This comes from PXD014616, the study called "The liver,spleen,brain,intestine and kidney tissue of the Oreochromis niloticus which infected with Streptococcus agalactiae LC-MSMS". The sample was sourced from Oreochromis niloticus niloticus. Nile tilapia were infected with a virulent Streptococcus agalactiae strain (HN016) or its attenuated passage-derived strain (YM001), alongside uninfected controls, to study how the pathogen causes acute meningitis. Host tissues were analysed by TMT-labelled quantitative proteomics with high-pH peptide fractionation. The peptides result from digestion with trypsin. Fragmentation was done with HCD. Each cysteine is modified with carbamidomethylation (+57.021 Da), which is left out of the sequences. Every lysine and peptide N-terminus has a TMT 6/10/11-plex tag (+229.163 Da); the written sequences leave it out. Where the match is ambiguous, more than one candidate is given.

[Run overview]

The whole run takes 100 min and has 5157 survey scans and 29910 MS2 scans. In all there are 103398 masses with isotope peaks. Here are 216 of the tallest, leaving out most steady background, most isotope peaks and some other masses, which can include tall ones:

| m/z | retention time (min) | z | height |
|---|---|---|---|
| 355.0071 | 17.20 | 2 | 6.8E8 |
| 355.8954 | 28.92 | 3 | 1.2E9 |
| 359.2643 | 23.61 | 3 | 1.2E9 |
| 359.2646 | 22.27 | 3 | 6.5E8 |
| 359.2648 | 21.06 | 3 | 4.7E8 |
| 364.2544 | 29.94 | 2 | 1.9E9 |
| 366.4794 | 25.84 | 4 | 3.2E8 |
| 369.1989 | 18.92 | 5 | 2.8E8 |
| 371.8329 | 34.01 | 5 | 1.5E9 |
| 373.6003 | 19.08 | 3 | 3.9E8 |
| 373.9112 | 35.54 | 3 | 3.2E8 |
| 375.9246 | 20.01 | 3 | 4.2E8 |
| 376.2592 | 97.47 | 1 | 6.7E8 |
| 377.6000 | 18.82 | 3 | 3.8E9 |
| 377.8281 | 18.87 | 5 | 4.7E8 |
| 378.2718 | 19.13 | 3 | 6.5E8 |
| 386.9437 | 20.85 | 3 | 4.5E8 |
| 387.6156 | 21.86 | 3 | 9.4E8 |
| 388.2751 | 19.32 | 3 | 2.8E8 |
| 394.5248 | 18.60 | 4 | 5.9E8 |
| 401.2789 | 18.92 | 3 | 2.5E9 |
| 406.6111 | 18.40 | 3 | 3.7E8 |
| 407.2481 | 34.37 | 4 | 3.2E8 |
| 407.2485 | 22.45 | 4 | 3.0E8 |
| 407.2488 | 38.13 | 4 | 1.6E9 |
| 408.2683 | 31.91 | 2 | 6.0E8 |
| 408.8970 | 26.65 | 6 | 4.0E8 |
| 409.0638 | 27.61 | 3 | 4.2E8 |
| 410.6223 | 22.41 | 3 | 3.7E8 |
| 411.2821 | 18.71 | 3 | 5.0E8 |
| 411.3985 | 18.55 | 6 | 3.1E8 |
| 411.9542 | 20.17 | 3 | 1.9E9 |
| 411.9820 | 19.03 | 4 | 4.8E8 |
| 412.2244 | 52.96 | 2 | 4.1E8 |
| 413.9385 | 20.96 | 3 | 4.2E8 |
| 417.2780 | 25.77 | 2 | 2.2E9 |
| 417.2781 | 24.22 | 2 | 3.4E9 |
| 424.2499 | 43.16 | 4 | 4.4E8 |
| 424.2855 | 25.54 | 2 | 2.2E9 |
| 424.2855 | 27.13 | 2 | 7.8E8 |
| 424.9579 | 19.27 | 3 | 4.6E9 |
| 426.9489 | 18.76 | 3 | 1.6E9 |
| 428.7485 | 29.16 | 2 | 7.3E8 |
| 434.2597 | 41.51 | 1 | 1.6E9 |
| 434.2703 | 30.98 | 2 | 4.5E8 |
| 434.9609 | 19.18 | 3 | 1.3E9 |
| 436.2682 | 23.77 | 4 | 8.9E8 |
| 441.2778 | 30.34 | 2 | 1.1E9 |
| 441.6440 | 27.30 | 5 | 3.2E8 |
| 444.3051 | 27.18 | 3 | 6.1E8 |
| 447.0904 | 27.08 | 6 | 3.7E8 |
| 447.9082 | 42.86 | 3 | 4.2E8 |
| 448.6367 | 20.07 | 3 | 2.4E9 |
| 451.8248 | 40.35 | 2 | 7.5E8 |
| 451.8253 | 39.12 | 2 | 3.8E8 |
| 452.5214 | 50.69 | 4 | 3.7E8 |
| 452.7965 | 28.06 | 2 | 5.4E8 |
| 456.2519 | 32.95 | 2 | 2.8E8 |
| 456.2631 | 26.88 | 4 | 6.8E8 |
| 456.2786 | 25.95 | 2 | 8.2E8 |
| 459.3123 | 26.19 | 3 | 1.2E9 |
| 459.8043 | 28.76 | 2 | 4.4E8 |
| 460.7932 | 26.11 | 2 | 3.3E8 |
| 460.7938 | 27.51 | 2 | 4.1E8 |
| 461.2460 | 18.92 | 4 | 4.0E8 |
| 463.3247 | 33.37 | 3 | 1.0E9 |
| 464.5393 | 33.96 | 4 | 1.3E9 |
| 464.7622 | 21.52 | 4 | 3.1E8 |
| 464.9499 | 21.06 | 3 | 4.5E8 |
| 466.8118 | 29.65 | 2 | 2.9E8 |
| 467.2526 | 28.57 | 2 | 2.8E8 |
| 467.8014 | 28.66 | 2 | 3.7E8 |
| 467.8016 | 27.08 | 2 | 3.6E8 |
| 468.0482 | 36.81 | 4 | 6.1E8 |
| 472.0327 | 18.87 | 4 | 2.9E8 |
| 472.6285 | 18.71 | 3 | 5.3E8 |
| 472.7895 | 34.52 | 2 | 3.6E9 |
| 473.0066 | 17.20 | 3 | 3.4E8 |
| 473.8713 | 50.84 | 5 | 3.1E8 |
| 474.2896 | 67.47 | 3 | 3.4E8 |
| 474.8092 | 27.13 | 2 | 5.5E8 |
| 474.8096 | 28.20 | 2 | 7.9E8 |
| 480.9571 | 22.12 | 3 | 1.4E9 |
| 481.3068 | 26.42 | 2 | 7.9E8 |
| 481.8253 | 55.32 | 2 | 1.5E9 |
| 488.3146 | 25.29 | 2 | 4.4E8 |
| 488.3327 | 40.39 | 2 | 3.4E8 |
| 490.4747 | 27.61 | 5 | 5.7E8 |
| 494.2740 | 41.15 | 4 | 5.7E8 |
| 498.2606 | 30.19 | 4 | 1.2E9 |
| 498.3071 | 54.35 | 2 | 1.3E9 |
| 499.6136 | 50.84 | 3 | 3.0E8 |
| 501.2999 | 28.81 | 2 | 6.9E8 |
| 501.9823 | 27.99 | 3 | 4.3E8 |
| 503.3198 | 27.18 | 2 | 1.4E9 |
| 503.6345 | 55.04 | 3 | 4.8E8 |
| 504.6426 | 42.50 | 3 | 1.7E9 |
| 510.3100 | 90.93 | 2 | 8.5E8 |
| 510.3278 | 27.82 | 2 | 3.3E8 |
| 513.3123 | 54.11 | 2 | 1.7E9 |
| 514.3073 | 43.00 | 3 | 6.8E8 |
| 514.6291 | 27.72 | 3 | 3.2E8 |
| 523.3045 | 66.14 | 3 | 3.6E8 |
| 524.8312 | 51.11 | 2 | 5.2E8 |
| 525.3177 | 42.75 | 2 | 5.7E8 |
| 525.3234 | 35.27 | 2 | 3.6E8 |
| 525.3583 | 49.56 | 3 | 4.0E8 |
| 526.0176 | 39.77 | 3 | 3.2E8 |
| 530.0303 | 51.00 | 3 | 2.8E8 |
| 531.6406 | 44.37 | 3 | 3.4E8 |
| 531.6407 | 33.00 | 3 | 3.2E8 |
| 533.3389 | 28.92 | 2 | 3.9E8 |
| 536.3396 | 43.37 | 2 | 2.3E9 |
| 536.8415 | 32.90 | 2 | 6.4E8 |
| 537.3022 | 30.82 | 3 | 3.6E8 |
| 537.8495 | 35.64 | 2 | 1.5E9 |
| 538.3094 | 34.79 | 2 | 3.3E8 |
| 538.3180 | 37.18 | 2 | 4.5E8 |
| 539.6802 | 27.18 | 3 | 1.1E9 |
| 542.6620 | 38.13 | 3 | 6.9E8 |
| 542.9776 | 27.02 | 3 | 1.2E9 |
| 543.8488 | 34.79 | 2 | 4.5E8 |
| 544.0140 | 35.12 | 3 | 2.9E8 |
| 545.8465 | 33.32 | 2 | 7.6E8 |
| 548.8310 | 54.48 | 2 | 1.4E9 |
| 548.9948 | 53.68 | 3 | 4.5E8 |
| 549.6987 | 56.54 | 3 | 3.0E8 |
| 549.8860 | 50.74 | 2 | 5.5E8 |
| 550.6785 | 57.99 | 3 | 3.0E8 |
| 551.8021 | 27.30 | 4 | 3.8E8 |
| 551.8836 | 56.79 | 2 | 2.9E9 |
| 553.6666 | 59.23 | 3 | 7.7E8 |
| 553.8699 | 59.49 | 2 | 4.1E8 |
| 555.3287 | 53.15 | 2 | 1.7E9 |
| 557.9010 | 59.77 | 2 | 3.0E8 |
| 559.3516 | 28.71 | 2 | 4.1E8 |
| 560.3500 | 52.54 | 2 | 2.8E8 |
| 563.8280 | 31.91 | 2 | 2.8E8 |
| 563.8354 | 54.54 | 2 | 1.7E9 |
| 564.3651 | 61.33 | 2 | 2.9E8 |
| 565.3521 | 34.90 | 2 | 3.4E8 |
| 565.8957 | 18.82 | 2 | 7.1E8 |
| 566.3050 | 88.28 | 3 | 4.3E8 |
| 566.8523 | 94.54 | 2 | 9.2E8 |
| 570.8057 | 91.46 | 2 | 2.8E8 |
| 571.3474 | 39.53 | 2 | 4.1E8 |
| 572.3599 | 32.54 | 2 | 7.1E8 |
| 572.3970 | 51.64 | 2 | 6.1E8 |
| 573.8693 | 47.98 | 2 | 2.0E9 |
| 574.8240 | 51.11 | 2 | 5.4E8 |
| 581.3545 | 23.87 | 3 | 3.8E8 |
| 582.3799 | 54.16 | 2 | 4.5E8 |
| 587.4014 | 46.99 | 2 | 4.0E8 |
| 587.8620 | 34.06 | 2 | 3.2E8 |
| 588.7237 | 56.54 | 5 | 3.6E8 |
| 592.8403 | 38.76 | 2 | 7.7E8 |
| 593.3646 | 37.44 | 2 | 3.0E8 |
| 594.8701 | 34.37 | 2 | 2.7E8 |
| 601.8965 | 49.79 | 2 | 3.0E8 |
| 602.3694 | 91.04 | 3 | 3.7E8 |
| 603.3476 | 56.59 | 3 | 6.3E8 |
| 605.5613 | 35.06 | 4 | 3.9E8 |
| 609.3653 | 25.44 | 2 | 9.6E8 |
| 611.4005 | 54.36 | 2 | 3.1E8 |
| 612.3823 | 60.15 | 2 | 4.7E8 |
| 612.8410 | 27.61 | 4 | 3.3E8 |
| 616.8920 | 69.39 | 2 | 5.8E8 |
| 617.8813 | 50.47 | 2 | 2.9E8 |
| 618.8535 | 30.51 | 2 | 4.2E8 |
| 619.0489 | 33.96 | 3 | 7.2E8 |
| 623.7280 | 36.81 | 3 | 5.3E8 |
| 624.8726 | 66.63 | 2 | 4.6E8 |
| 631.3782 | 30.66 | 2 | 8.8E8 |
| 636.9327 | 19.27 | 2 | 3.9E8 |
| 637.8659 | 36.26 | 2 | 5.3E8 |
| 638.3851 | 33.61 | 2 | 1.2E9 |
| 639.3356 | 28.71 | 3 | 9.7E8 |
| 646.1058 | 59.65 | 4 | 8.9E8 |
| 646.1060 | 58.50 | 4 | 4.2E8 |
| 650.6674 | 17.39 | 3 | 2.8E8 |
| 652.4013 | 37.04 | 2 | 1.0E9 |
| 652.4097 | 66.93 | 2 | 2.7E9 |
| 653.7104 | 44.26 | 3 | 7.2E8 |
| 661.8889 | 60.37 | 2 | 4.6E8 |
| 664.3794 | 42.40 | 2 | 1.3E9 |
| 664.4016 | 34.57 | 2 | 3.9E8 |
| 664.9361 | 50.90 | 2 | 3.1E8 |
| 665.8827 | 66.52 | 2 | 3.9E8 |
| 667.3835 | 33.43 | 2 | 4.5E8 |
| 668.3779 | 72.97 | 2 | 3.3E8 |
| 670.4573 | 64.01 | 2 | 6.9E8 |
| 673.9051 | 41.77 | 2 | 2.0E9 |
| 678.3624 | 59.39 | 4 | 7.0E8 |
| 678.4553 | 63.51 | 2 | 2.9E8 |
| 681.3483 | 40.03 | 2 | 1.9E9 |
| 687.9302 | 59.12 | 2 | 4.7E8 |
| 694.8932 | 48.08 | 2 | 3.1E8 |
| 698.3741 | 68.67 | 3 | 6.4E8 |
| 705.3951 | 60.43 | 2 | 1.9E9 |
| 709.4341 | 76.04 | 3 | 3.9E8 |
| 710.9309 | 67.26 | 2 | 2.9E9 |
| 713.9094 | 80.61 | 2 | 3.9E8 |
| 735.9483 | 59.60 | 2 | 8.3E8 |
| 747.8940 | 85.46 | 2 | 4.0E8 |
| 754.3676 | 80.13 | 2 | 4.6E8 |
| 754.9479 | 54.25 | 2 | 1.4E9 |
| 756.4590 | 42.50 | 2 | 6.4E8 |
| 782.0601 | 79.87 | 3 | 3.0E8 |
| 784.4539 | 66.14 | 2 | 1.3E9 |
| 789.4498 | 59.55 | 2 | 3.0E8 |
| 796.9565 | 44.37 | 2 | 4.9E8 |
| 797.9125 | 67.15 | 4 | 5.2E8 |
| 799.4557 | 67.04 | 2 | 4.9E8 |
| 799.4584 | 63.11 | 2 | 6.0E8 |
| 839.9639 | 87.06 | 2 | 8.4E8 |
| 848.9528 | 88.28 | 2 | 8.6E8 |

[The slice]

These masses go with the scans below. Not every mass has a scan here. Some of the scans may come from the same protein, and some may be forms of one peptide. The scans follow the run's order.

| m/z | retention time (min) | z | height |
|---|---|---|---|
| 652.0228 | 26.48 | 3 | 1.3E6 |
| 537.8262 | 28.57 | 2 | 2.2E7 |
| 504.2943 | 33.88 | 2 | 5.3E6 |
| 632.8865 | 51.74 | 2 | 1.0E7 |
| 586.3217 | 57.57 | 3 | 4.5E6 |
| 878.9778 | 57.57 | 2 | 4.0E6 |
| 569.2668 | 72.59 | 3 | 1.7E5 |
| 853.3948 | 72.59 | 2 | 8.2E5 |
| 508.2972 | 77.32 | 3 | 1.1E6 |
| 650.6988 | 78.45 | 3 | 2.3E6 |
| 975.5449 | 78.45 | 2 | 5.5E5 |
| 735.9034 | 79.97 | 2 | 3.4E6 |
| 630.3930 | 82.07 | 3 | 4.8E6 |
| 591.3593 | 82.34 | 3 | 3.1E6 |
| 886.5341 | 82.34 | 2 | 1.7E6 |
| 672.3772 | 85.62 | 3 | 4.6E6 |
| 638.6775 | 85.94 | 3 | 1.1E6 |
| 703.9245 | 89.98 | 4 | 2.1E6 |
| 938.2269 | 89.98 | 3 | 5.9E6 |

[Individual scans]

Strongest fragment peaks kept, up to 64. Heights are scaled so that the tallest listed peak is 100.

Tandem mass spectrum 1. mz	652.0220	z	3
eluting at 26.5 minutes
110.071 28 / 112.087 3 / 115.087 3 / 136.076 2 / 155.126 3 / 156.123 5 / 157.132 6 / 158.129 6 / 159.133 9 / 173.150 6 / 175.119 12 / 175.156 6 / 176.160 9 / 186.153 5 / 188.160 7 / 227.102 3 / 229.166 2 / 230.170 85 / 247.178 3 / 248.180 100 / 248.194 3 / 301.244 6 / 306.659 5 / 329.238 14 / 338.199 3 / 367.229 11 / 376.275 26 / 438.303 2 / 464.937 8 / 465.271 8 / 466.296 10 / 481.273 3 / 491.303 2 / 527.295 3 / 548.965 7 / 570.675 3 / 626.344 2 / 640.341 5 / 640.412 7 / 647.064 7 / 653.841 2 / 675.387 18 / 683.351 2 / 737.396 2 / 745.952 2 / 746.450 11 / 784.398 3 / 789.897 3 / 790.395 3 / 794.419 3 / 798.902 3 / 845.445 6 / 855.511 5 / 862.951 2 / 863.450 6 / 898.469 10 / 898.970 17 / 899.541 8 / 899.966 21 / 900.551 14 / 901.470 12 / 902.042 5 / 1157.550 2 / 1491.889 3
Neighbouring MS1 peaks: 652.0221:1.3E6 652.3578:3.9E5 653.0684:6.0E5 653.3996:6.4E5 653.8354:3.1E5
Peak annotations: 376.28 y1 +K; 491.30 y2 +D; 675.39 y4 +PS; 338.20 y4 2+; 737.40 y11 2+; 794.42 y12 2+ +N; 367.23 b1 +H; 481.27 b2 +N; 306.66 b3 2+ +M; 683.35 b4 +A; 784.40 b5 +T; 527.30 b7 2+ +LR; 640.34 b9 2+ +PE; 789.90 b12 2+ +PSD; 110.07 imm H; 112.09 imm R-NH3; 230.17 whole tag; 790.40 b12 2+ isotope
Best hit: HNMATLRPEPSDK, probability 99%

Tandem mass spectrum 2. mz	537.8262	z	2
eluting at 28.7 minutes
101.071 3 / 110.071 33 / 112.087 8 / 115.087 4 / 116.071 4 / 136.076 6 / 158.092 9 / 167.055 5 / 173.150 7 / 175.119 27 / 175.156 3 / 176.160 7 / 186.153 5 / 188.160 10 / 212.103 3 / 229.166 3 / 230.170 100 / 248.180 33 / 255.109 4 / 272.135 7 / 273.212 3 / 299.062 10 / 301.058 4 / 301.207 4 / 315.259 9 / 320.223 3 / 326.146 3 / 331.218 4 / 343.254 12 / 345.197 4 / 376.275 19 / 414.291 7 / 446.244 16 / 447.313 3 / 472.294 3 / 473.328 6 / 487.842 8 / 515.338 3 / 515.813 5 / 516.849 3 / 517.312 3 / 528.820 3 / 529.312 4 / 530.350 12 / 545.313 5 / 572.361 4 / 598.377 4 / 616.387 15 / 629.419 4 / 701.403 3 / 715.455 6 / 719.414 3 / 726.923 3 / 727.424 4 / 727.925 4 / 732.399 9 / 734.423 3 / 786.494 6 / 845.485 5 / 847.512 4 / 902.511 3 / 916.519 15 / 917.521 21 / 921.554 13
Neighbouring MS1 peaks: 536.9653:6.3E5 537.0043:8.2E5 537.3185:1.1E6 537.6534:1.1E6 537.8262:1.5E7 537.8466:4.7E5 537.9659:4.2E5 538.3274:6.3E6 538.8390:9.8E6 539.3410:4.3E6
Peak annotations: 175.12 y1 +R; 732.40 y7; 343.25 b1 +L; 414.29 b2 +A; 515.34 b3 +T; 616.39 b4 +T; 715.46 b5 +V; 786.49 b6 +A; 158.09 y1-NH3; 272.14 y2-NH3; 598.38 b4-H2O; 315.26 a1; 528.82 parent-H2O 2+; 529.31 parent-NH3 2+; 112.09 imm R-NH3; 230.17 whole tag
Best hit: LATTVANR, probability 99%

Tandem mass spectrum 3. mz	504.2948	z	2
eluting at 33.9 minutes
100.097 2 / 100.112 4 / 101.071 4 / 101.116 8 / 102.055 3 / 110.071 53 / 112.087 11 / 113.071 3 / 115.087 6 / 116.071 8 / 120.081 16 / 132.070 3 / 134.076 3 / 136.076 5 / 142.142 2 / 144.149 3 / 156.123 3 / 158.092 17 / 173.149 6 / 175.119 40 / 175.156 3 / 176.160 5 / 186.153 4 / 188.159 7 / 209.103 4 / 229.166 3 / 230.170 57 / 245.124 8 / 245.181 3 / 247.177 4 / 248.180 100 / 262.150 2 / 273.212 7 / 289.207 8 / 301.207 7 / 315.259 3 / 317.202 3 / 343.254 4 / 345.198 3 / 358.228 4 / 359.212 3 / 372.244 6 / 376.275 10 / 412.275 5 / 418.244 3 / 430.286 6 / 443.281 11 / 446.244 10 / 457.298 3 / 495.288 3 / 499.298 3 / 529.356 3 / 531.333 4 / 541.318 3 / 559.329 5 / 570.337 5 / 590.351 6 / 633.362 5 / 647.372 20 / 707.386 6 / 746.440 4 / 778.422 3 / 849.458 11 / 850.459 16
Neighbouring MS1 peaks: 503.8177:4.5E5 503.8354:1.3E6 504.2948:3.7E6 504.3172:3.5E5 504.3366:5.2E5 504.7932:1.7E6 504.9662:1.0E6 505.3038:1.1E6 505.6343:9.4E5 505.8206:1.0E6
Peak annotations: 175.12 y1 +R; 262.15 y2 +S; 418.24 y4 +GV; 707.39 y7 +AAF; 301.21 b1 +A; 372.24 b2 +A; 443.28 b3 +A; 590.35 b4 +F; 647.37 b5 +G; 746.44 b6 +V; 158.09 y1-NH3; 245.12 y2-NH3; 273.21 a1; 495.29 parent-H2O 2+; 112.09 imm R-NH3; 120.08 imm F; 230.17 whole tag
Best hit: AAAFGVSR, probability 99%

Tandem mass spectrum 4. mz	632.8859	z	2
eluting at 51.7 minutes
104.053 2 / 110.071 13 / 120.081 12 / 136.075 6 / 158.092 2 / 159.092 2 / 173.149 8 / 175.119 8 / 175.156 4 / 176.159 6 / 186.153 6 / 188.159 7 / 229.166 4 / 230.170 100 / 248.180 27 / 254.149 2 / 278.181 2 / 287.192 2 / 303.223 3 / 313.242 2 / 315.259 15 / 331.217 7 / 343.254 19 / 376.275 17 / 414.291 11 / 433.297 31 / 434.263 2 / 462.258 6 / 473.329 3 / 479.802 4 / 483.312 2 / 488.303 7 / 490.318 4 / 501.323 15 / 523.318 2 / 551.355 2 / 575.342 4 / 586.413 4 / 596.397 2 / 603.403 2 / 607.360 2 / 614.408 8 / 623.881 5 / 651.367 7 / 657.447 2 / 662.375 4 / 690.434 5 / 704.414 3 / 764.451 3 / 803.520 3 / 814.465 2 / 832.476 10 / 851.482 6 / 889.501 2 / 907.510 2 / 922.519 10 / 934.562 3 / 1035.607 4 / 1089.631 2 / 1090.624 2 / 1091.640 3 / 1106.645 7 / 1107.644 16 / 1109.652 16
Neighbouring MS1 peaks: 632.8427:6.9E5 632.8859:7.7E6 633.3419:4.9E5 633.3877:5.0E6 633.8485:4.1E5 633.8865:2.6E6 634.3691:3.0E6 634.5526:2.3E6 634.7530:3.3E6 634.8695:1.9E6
Peak annotations: 376.28 y1 +K; 490.32 y2 +N; 603.40 y3 +L; 690.43 y4 +S; 803.52 y5 +L; 934.56 y6 +M; 331.22 b1 +T; 462.26 b2 +M; 575.34 b3 +L; 662.38 b4 +S; 889.50 b6 +LN; 303.22 a1; 434.26 a2; 623.88 parent-H2O 2+; 104.05 imm M; 230.17 whole tag
Best hit: TMLSLNK, probability 90%

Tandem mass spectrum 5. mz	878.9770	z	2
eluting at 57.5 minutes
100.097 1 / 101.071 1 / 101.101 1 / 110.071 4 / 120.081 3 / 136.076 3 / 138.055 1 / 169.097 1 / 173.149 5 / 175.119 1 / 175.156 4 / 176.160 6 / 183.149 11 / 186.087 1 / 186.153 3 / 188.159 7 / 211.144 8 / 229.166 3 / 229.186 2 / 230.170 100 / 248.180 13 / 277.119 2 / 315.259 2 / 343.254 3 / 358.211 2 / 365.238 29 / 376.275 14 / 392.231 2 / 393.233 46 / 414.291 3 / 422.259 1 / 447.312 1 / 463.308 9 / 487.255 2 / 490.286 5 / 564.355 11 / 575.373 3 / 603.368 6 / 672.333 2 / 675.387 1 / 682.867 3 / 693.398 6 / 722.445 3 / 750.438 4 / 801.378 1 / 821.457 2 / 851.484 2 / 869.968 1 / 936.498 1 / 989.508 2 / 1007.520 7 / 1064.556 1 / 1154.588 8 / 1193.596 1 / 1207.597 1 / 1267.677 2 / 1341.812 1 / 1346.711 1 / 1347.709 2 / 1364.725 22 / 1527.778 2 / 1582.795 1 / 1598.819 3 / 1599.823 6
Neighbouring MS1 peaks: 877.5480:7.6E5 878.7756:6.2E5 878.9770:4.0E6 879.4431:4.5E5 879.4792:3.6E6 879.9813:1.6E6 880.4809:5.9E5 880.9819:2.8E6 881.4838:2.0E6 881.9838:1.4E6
Peak annotations: 376.28 y1 +K; 463.31 y2 +S; 564.36 y3 +T; 693.40 y4 +E; 821.46 y5 +Q; 1007.52 y7 +EG; 1154.59 y8 +F; 1267.68 y9 +I; 1364.73 y10 +P; 682.87 y10 2+; 393.23 b1 +Y; 490.29 b2 +P; 603.37 b3 +I; 750.44 b4 +F; 936.50 b6 +EG; 1064.56 b7 +Q; 1193.60 b8 +E; 675.39 y4-H2O; 989.51 y7-H2O; 1346.71 y10-H2O; 1347.71 y10-NH3; 365.24 a1; 575.37 a3; 722.45 a4; 869.97 parent-H2O 2+; 183.15 PI-CO internal; 186.09 GQ internal; 211.14 PI internal; 277.12 FE internal; 358.21 PIF internal; 487.26 PIFE internal; 672.33 PIFEGQ internal; 101.07 imm Q; 120.08 imm F; 136.08 imm Y; 230.17 whole tag
Best hit: YPIFEGQETSK, probability 99%

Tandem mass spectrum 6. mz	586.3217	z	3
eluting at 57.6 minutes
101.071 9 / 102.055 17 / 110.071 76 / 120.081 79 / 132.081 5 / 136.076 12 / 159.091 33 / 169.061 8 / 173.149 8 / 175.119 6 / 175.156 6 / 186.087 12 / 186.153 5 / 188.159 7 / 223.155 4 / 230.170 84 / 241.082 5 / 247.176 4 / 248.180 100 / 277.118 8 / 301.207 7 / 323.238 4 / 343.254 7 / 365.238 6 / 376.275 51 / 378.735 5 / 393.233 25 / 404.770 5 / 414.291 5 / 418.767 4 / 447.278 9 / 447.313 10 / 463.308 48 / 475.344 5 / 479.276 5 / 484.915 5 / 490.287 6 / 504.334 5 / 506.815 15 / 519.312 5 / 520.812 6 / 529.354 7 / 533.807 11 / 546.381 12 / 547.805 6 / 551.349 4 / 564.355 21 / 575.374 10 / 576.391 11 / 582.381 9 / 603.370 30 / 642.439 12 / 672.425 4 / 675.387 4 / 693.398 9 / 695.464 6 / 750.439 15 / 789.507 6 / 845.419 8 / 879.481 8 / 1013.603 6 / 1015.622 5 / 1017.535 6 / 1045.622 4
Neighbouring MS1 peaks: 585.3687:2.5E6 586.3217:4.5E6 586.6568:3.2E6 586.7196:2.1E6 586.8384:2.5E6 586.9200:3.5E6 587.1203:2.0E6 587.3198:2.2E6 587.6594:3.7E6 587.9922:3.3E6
The same neutral mass as scan 5, in a different charge state and at about the same time. Recurring here: that scan's b1, b2, b3, b4, y1, y2, y3 and y4.
Peak annotations: 376.28 y1 +K; 463.31 y2 +S; 564.36 y3 +T; 693.40 y4 +E; 393.23 b1 +Y; 490.29 b2 +P; 603.37 b3 +I; 750.44 b4 +F; 879.48 b5 +E; 223.16 y2-H2O 2+; 675.39 y4-H2O; 365.24 a1; 575.37 a3; 101.07 imm Q; 102.06 imm E; 120.08 imm F; 136.08 imm Y; 230.17 whole tag
Best hit: YPIFEGQETSK, probability 99%

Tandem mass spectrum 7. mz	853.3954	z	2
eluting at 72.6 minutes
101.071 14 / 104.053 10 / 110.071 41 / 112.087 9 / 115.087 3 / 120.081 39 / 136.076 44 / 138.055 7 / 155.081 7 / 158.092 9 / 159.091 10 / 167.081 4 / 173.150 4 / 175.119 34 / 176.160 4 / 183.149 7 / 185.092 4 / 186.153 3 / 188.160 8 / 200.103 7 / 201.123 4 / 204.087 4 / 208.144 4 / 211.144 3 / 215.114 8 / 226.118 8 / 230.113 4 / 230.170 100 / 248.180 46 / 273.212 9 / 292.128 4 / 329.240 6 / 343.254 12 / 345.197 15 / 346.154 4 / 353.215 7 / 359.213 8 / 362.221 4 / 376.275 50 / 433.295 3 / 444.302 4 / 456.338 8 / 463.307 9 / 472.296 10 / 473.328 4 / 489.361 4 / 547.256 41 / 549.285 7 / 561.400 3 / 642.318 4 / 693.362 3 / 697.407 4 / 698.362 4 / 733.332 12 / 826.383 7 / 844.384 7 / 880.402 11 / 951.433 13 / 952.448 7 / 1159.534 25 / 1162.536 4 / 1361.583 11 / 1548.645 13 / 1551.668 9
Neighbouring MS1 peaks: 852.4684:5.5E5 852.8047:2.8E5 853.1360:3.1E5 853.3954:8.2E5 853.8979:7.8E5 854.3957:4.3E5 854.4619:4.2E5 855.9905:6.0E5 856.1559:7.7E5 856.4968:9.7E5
Peak annotations: 175.12 y1 +R; 826.38 y7; 1159.53 y9 +WF; 1361.58 y11 +SD; 345.20 b1 +D; 547.26 b3 +SD; 733.33 b4 +W; 880.40 b5 +F; 951.43 b6 +A; 158.09 y1-NH3; 215.11 y2-NH3; 346.15 y3-NH3; 1162.54 b8-H2O; 844.38 parent-H2O 2+; 101.07 imm Q; 104.05 imm M; 112.09 imm R-NH3; 120.08 imm F; 136.08 imm Y; 159.09 imm W; 230.17 whole tag
Best hit: DSDWFAQTYMGR, probability 99%

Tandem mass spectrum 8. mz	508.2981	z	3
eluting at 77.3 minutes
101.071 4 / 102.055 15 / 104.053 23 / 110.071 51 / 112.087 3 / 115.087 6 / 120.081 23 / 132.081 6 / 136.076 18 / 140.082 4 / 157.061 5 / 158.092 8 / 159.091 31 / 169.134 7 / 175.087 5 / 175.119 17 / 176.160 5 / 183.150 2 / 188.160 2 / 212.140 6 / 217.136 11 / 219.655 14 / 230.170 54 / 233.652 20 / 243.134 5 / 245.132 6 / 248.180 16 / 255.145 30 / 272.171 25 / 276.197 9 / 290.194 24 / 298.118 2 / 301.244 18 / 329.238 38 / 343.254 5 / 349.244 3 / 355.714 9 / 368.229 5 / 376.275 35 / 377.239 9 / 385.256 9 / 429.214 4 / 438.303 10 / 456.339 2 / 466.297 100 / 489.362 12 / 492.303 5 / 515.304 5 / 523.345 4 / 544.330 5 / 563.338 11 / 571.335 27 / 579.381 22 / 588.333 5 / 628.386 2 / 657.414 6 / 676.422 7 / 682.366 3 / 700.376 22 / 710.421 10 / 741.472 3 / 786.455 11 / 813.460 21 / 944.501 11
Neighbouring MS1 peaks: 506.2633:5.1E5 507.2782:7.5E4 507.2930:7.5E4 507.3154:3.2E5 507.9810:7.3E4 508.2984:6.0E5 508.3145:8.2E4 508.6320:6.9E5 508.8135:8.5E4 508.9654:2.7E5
Peak annotations: 175.12 y1 +R; 272.17 y2 +P; 385.26 y3 +L; 571.34 y4 +W; 700.38 y5 +E; 813.46 y6 +L; 944.50 y7 +M; 329.24 b1 +V; 466.30 b2 +H; 233.65 b2 2+; 579.38 b3 +L; 290.19 b3 2+; 710.42 b4 +M; 355.71 b4 2+; 158.09 y1-NH3; 255.15 y2-NH3; 368.23 y3-NH3; 682.37 y5-H2O; 301.24 a1; 438.30 a2; 217.14 LM-CO internal; 243.13 LE internal; 245.13 LM internal; 429.21 LEW internal; 102.06 imm E; 104.05 imm M; 110.07 imm H; 112.09 imm R-NH3; 159.09 imm W; 230.17 whole tag
Best hit: VHLMLEWLPR, probability 99%

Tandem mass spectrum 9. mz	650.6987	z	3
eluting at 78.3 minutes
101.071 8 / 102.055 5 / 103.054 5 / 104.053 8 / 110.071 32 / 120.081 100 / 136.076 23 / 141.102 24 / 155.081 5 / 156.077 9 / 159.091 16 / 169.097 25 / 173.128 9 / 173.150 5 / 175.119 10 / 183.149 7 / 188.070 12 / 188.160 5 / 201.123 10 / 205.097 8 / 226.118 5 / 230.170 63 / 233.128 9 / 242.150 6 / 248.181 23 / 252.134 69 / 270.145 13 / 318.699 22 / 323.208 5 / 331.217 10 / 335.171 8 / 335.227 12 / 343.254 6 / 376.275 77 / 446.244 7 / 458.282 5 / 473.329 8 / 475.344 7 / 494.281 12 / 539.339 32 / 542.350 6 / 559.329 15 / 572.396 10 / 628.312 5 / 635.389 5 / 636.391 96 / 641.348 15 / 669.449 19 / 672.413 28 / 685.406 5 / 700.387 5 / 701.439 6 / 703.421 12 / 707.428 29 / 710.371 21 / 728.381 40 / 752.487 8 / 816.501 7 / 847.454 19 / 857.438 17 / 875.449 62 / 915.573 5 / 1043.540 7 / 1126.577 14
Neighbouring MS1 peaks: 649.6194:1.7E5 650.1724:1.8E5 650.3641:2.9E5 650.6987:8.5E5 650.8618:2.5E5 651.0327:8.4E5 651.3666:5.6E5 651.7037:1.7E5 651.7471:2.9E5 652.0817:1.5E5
Peak annotations: 376.28 y1 +K; 539.34 y2 +Y; 636.39 y3 +P; 318.70 y3 2+; 707.43 y4 +A; 331.22 b1 +T; 494.28 b2 +Y; 641.35 b3 +F; 728.38 b4 +S; 875.45 b5 +F; 1043.54 b7 +PA; 710.37 b4-H2O; 857.44 b5-H2O; 1126.58 b8-H2O; 700.39 a4; 847.45 a5; 141.10 PA-CO internal; 169.10 PA internal; 173.13 TV-CO internal; 201.12 TV internal; 252.13 PAT-H2O internal; 270.15 PAT internal; 120.08 imm F; 136.08 imm Y; 230.17 whole tag
Best hit: TYFSFPATVAPYK, probability 99%

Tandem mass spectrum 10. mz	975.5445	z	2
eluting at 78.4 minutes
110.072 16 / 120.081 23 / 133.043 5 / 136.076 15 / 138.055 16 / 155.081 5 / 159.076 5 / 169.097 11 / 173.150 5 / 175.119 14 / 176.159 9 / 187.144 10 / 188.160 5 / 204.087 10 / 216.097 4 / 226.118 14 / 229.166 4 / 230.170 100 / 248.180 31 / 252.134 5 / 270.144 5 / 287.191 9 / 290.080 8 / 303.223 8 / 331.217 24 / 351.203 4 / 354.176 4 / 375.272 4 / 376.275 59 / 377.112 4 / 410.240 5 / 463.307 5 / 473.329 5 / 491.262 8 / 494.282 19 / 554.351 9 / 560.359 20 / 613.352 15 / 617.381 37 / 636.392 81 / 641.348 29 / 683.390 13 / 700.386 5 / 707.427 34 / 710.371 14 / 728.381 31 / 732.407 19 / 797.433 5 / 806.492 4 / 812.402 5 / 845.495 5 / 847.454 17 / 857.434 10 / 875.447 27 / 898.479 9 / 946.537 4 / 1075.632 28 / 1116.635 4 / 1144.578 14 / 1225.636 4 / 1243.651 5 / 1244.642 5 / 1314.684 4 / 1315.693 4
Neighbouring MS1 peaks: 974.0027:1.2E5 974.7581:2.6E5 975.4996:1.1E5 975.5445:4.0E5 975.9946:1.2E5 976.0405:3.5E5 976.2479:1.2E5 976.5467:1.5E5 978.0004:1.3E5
The same neutral mass as scan 9, at another charge and at about the same time. Recurring here: that scan's b1, b2, b3, b4, b5, y1, y3 and y4.
Peak annotations: 376.28 y1 +K; 636.39 y3 +PY; 707.43 y4 +A; 806.49 y5 +V; 1075.63 y8 +PAT; 331.22 b1 +T; 494.28 b2 +Y; 641.35 b3 +F; 728.38 b4 +S; 875.45 b5 +F; 1144.58 b8 +PAT; 1243.65 b9 +V; 1314.68 b10 +A; 710.37 b4-H2O; 857.43 b5-H2O; 1225.64 b9-H2O; 303.22 a1; 613.35 a3; 700.39 a4; 847.45 a5; 169.10 PA internal; 252.13 PAT-H2O internal; 270.14 PAT internal; 120.08 imm F; 136.08 imm Y; 230.17 whole tag; 1315.69 b10 isotope
Best hit: TYFSFPATVAPYK, probability 99%

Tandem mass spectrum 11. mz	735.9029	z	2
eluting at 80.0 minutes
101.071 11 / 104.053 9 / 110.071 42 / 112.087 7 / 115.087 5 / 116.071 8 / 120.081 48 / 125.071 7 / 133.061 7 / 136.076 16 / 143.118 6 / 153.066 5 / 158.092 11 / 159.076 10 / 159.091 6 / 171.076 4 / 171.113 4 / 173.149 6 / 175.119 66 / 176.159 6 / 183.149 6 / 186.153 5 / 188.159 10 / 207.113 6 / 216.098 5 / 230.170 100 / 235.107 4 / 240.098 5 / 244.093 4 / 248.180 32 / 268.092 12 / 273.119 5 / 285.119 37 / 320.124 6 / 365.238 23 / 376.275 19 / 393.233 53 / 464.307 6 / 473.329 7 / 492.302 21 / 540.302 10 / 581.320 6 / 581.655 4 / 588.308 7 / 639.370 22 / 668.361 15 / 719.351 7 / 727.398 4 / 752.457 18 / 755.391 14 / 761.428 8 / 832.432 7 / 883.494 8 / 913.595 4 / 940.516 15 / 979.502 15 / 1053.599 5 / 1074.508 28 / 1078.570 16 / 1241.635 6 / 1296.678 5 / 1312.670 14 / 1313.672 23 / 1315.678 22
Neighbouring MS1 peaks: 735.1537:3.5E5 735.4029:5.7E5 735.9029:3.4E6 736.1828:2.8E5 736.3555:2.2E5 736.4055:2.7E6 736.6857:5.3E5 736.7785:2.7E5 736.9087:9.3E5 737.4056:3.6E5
Peak annotations: 175.12 y1 +R; 588.31 y5; 719.35 y6 +M; 832.43 y7 +L; 979.50 y8 +F; 1078.57 y9 +V; 393.23 b1 +Y; 492.30 b2 +V; 639.37 b3 +F; 752.46 b4 +L; 883.49 b5 +M; 940.52 b6 +G; 1053.60 b7 +L; 1296.68 b9 +QD; 158.09 y1-NH3; 273.12 y2-NH3; 365.24 a1; 464.31 a2; 143.12 GL-CO internal; 171.11 GL internal; 216.10 QD-CO internal; 244.09 QD internal; 101.07 imm Q; 104.05 imm M; 112.09 imm R-NH3; 120.08 imm F; 136.08 imm Y; 230.17 whole tag
Best hit: YVFLMGLQDR, probability 99%

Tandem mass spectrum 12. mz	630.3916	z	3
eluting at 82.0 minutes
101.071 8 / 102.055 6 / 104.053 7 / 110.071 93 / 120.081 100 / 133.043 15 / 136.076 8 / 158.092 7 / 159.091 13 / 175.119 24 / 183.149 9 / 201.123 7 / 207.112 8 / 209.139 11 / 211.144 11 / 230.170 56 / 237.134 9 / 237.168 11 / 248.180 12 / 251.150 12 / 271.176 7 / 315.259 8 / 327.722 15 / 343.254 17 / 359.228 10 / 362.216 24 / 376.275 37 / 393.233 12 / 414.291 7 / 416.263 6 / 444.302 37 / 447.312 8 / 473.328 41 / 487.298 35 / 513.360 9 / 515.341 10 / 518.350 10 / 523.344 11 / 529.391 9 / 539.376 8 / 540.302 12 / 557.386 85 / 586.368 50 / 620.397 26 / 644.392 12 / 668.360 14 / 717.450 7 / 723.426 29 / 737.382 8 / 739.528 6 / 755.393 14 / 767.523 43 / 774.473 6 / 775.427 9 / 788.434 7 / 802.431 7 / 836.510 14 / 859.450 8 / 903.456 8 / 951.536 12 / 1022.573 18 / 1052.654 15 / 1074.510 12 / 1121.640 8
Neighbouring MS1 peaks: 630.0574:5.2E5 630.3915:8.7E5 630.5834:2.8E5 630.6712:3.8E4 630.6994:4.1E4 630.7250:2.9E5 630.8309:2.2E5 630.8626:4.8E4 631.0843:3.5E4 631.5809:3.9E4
Peak annotations: 175.12 y1 +R; 416.26 y3 +QL; 487.30 y4 +A; 586.37 y5 +V; 723.43 y6 +H; 362.22 y6 2+; 836.51 y7 +L; 951.54 y8 +D; 1022.57 y9 +A; 1121.64 y10 +V; 343.25 b1 +L; 444.30 b2 +T; 557.39 b3 +I; 767.52 b5 +PL; 1052.65 b8 +VAD; 158.09 y1-NH3; 271.18 y2-NH3; 539.38 b3-H2O; 315.26 a1; 529.39 a3; 739.53 a5; 183.15 IP-CO internal; 209.14 HV-CO internal; 211.14 IP internal; 237.13 HV internal; 251.15 LH internal; 101.07 imm Q; 110.07 imm H; 230.17 whole tag
Best hit: LTIPLVADLHVAQLR as its M+1 isotope, probability 99%

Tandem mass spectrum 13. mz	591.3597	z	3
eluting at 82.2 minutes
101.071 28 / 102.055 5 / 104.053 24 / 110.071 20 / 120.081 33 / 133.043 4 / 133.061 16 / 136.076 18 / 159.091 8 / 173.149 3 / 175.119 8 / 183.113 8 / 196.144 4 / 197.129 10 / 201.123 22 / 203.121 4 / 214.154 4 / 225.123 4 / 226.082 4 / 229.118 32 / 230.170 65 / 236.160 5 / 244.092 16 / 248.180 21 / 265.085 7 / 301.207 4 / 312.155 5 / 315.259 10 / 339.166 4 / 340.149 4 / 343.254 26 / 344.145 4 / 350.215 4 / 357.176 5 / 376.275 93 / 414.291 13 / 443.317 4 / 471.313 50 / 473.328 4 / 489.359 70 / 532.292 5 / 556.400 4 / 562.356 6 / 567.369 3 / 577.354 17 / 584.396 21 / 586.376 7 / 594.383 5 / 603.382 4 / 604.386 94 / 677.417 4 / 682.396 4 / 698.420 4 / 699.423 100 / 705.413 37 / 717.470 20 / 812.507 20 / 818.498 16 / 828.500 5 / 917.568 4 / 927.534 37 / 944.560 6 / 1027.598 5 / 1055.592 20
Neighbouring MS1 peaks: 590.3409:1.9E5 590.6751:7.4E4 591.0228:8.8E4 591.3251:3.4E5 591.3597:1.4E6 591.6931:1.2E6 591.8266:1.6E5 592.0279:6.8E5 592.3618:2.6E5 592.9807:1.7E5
Peak annotations: 376.28 y1 +K; 489.36 y2 +L; 604.39 y3 +D; 717.47 y4 +I; 343.25 b1 +L; 471.31 b2 +Q; 584.40 b3 +L; 699.42 b4 +D; 812.51 b5 +L; 927.53 b6 +D; 1055.59 b7 +Q; 586.38 y3-H2O; 828.50 y5-NH3; 567.37 b3-NH3; 682.40 b4-NH3; 315.26 a1; 443.32 a2; 556.40 a3; 1027.60 a7; 201.12 LD-CO internal; 229.12 LD internal; 244.09 DQ internal; 344.15 DLD internal; 357.18 QLD internal; 101.07 imm Q; 230.17 whole tag
Best hit: LQLDLDQIDLK, probability 99%

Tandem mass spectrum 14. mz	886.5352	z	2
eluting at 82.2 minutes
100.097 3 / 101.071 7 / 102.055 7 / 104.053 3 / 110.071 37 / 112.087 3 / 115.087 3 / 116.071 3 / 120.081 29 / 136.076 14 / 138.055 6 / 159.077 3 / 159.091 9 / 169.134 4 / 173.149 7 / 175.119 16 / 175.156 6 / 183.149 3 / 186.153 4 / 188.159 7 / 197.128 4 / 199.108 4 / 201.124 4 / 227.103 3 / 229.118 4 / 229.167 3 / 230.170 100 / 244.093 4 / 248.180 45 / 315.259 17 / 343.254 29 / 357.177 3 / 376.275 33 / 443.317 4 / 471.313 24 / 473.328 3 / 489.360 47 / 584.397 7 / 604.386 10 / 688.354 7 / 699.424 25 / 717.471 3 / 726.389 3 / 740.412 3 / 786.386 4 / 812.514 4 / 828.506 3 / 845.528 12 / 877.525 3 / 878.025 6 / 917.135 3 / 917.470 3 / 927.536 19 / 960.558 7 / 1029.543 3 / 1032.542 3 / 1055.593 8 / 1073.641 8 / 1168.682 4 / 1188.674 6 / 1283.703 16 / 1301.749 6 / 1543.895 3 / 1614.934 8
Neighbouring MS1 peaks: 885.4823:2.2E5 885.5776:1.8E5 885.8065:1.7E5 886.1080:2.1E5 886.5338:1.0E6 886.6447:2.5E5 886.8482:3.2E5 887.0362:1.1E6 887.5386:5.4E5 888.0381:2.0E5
The same neutral mass as scan 13, in a different charge state and at about the same time. Shared peaks include that scan's b4, b5, b6, b7, y1, y2, y3 and y4.
Peak annotations: 376.28 y1 +K; 489.36 y2 +L; 604.39 y3 +D; 717.47 y4 +I; 845.53 y5 +Q; 960.56 y6 +D; 1073.64 y7 +L; 1188.67 y8 +D; 1301.75 y9 +L; 343.25 b1 +L; 471.31 b2 +Q; 584.40 b3 +L; 699.42 b4 +D; 812.51 b5 +L; 927.54 b6 +D; 1055.59 b7 +Q; 1168.68 b8 +I; 1283.70 b9 +D; 828.51 y5-NH3; 315.26 a1; 443.32 a2; 877.53 parent-H2O 2+; 878.03 parent-NH3 2+; 201.12 LD-CO internal; 229.12 LD internal; 244.09 DQ internal; 357.18 QLD internal; 101.07 imm Q; 230.17 whole tag
Best hit: LQLDLDQIDLK, probability 99%

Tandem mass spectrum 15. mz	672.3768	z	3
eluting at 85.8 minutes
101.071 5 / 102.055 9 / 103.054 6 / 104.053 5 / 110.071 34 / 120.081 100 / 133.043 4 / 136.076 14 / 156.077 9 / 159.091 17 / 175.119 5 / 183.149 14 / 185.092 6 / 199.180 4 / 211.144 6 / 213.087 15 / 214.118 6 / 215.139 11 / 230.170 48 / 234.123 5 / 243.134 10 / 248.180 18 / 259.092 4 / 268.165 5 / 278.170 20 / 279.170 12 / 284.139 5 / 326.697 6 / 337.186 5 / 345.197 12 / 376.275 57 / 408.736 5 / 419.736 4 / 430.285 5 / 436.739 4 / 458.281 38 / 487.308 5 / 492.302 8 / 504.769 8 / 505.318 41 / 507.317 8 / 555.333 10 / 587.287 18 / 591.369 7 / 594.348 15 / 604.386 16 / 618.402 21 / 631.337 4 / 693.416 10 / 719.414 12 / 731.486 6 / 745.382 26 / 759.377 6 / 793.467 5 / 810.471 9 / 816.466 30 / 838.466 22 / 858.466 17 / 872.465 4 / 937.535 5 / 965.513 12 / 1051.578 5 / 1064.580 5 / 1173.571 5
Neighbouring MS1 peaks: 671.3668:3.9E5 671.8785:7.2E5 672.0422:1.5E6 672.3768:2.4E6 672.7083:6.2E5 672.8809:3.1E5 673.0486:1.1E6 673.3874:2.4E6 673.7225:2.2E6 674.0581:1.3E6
Peak annotations: 376.28 y1 +K; 505.32 y2 +E; 604.39 y3 +V; 719.41 y4 +D; 816.47 y5 +P; 408.74 y5 2+; 345.20 b1 +D; 458.28 b2 +L; 555.33 b3 +P; 838.47 b5 +PW; 937.54 b6 +V; 1051.58 b7 +N; 487.31 y2-H2O; 430.29 a2; 810.47 a5; 183.15 LP-CO internal; 185.09 PD-CO internal; 211.14 LP internal; 213.09 PD internal; 214.12 VN internal; 284.14 PW internal; 102.06 imm E; 120.08 imm F; 159.09 imm W; 230.17 whole tag
Best hit: DLPPWVNFPDVEK as its M+1 isotope, probability 99%

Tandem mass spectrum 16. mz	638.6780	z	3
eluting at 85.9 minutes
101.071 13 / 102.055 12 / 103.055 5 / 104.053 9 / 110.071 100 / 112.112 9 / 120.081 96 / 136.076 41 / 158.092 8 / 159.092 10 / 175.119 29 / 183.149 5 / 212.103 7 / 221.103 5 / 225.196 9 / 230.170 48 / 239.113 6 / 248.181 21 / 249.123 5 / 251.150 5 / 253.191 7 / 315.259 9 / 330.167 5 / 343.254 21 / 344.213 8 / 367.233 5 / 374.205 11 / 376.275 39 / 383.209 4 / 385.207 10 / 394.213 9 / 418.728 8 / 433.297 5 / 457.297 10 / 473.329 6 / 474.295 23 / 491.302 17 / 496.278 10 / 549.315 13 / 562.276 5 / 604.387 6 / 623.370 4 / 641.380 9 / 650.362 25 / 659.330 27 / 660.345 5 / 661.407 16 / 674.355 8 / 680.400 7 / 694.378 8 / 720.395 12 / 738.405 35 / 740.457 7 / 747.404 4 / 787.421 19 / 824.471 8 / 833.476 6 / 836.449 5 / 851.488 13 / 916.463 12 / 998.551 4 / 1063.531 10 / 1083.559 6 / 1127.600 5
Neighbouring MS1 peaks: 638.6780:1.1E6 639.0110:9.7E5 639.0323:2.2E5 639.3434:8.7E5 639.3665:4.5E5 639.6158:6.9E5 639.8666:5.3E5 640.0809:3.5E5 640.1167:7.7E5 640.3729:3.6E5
Peak annotations: 175.12 y1 +R; 549.32 y4 +FQV; 650.36 y5 +T; 787.42 y6 +H; 394.21 y6 2+; 916.46 y7 +E; 1063.53 y8 +F; 343.25 b1 +I; 474.30 b2 +M; 738.41 b4 +YT; 851.49 b5 +I; 998.55 b6 +F; 1127.60 b7 +E; 158.09 y1-NH3; 385.21 y6-H2O 2+; 720.40 b4-H2O; 833.48 b5-H2O; 674.36 b9-H2O 2+; 315.26 a1; 221.10 HT-H2O internal; 239.11 HT internal; 249.12 TF internal; 101.07 imm Q; 102.06 imm E; 104.05 imm M; 110.07 imm H; 120.08 imm F; 136.08 imm Y; 230.17 whole tag
Best hit: IMYTIFEHTFQVR, probability 99%

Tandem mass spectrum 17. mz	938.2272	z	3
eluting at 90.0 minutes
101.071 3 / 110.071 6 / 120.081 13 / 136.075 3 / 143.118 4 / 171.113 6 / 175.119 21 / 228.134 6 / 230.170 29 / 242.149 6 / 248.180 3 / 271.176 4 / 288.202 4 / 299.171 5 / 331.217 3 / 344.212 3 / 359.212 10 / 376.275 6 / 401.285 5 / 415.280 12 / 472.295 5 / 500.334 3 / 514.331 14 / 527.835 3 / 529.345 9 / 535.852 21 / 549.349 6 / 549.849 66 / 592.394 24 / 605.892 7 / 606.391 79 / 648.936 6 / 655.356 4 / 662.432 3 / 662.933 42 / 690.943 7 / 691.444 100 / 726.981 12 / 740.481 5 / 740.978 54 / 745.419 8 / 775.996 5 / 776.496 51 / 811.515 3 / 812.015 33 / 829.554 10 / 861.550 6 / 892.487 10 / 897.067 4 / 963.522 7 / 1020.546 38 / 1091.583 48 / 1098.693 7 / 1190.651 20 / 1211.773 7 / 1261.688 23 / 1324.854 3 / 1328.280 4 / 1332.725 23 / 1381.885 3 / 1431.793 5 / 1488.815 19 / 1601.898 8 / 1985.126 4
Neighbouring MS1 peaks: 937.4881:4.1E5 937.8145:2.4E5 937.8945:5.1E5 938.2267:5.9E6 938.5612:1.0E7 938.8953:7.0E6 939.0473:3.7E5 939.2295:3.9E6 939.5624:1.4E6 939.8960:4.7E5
Peak annotations: 175.12 y1 +R; 288.20 y2 +I; 401.29 y3 +I; 529.35 y4 +Q; 745.42 y6 +SE; 892.49 y7 +F; 963.52 y8 +A; 1020.55 y9 +G; 1091.58 y10 +A; 1190.65 y11 +V; 1261.69 y12 +A; 1332.73 y13 +A; 1431.79 y14 +V; 1488.82 y15 +G; 1601.90 y16 +I; 359.21 b1 +E; 472.30 b2 +L; 829.55 b3 +K; 415.28 b3 2+; 514.33 b5 2+ +PT; 1098.69 b6 +A; 549.85 b6 2+; 1211.77 b7 +I; 606.39 b7 2+; 1324.85 b8 +I; 662.93 b8 2+; 1381.89 b9 +G; 691.44 b9 2+; 740.98 b10 2+ +V; 776.50 b11 2+ +A; 812.02 b12 2+ +A; 861.55 b13 2+ +V; 897.07 b14 2+ +A; 271.18 y2-NH3; 331.22 a1; 143.12 IG-CO internal; 171.11 IG internal; 228.13 GVA internal; 242.15 QI internal; 299.17 GVAA internal; 101.07 imm Q; 120.08 imm F; 230.17 whole tag
Best hit: ELKPTAIIGVAAVAGAFSEQIIR, probability 99%

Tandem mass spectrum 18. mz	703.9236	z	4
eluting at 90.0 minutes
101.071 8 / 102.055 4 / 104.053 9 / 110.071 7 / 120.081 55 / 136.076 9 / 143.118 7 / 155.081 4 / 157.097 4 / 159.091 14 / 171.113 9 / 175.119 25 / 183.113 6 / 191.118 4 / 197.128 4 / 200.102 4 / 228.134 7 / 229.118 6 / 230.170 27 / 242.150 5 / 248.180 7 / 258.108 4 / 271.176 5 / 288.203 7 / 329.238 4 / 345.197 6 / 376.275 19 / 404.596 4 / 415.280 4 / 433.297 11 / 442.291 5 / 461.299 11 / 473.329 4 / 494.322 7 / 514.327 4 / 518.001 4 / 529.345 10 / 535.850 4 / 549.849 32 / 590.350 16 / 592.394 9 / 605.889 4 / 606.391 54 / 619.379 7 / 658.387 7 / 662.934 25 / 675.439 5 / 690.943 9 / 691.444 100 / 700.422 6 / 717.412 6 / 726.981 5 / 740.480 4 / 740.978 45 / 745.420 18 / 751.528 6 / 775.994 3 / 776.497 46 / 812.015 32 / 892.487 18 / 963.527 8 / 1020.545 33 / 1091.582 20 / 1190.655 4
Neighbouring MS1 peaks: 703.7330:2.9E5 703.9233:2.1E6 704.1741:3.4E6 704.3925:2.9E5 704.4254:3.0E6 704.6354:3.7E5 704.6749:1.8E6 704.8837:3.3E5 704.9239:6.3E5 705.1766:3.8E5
Same neutral mass as scan 17, in a different charge state and at about the same time. Shared peaks include that scan's y2, y4, y6, y7, y8, y9, y10 and y11.
Peak annotations: 175.12 y1 +R; 288.20 y2 +I; 529.35 y4 +QI; 658.39 y5 +E; 745.42 y6 +S; 892.49 y7 +F; 963.53 y8 +A; 1020.55 y9 +G; 1091.58 y10 +A; 1190.66 y11 +V; 415.28 b3 2+ +ELK; 514.33 b5 2+ +PT; 549.85 b6 2+ +A; 606.39 b7 2+ +I; 662.93 b8 2+ +I; 691.44 b9 2+ +G; 740.98 b10 2+ +V; 776.50 b11 2+ +A; 812.02 b12 2+ +A; 271.18 y2-NH3; 143.12 IG-CO internal; 157.10 GV internal; 171.11 IG internal; 200.10 AGA internal; 228.13 GVA internal; 242.15 QI internal; 258.11 EQ internal; 101.07 imm Q; 102.06 imm E; 120.08 imm F; 230.17 whole tag
Best hit: ELKPTAIIGVAAVAGAFSEQIIR, probability 99%

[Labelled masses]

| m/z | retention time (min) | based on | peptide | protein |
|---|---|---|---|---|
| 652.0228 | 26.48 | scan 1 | HNMATLRPEPSDK | ME1 |
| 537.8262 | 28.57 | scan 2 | LATTVANR | HADHB |
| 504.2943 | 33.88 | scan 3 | AAAFGVSR | HADHB |
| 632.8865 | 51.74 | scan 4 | TMLSLNK | HADHB |
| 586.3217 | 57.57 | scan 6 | YPIFEGQETSK | GARS1 |
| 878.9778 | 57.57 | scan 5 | YPIFEGQETSK | GARS1 |
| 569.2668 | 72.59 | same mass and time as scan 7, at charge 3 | DSDWFAQTYMGR | HADHB |
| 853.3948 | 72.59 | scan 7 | DSDWFAQTYMGR | HADHB |
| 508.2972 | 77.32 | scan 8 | VHLMLEWLPR | ESYT1 |
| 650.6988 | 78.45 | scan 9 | TYFSFPATVAPYK | GARS1 |
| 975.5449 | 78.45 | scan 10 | TYFSFPATVAPYK | GARS1 |
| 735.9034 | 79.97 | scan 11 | YVFLMGLQDR | ME1 |
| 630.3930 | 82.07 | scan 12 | LTIPLVADLHVAQLR as its M+1 isotope | ESYT1 |
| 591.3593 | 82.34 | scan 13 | LQLDLDQIDLK | ESYT1 |
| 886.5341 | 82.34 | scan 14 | LQLDLDQIDLK | ESYT1 |
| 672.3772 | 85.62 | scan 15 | DLPPWVNFPDVEK as its M+1 isotope | ESYT1 |
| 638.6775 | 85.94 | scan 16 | IMYTIFEHTFQVR | GARS1 |
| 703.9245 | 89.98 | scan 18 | ELKPTAIIGVAAVAGAFSEQIIR | ME1 |
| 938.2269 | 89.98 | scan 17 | ELKPTAIIGVAAVAGAFSEQIIR | ME1 |

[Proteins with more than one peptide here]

- Scans 1, 11, 17 and 18: 3 peptides of Malic enzyme (ME1, A0A669BAC9). These scans cover residues 89-98, 387-409 and 541-553 of its 588 residues.
- Scans 2, 3, 4 and 7: 4 peptides of Trifunctional enzyme subunit beta, mitochondrial (HADHB, A0A669CWK3). These scans cover residues 174-180, 223-230, 386-397 and 429-436 of its 480 residues.
- Scans 5, 6, 9, 10 and 16: 3 peptides of Glycine--tRNA ligase (GARS1, A0A669F843). These scans cover residues 632-644, 651-663 and 771-781 of its 787 residues.
- Scans 8, 12, 13, 14 and 15: 4 peptides of Extended synaptotagmin 1 (ESYT1, I3K2H1). These scans cover residues 103-115, 285-299, 710-719 and 967-977 of its 983 residues.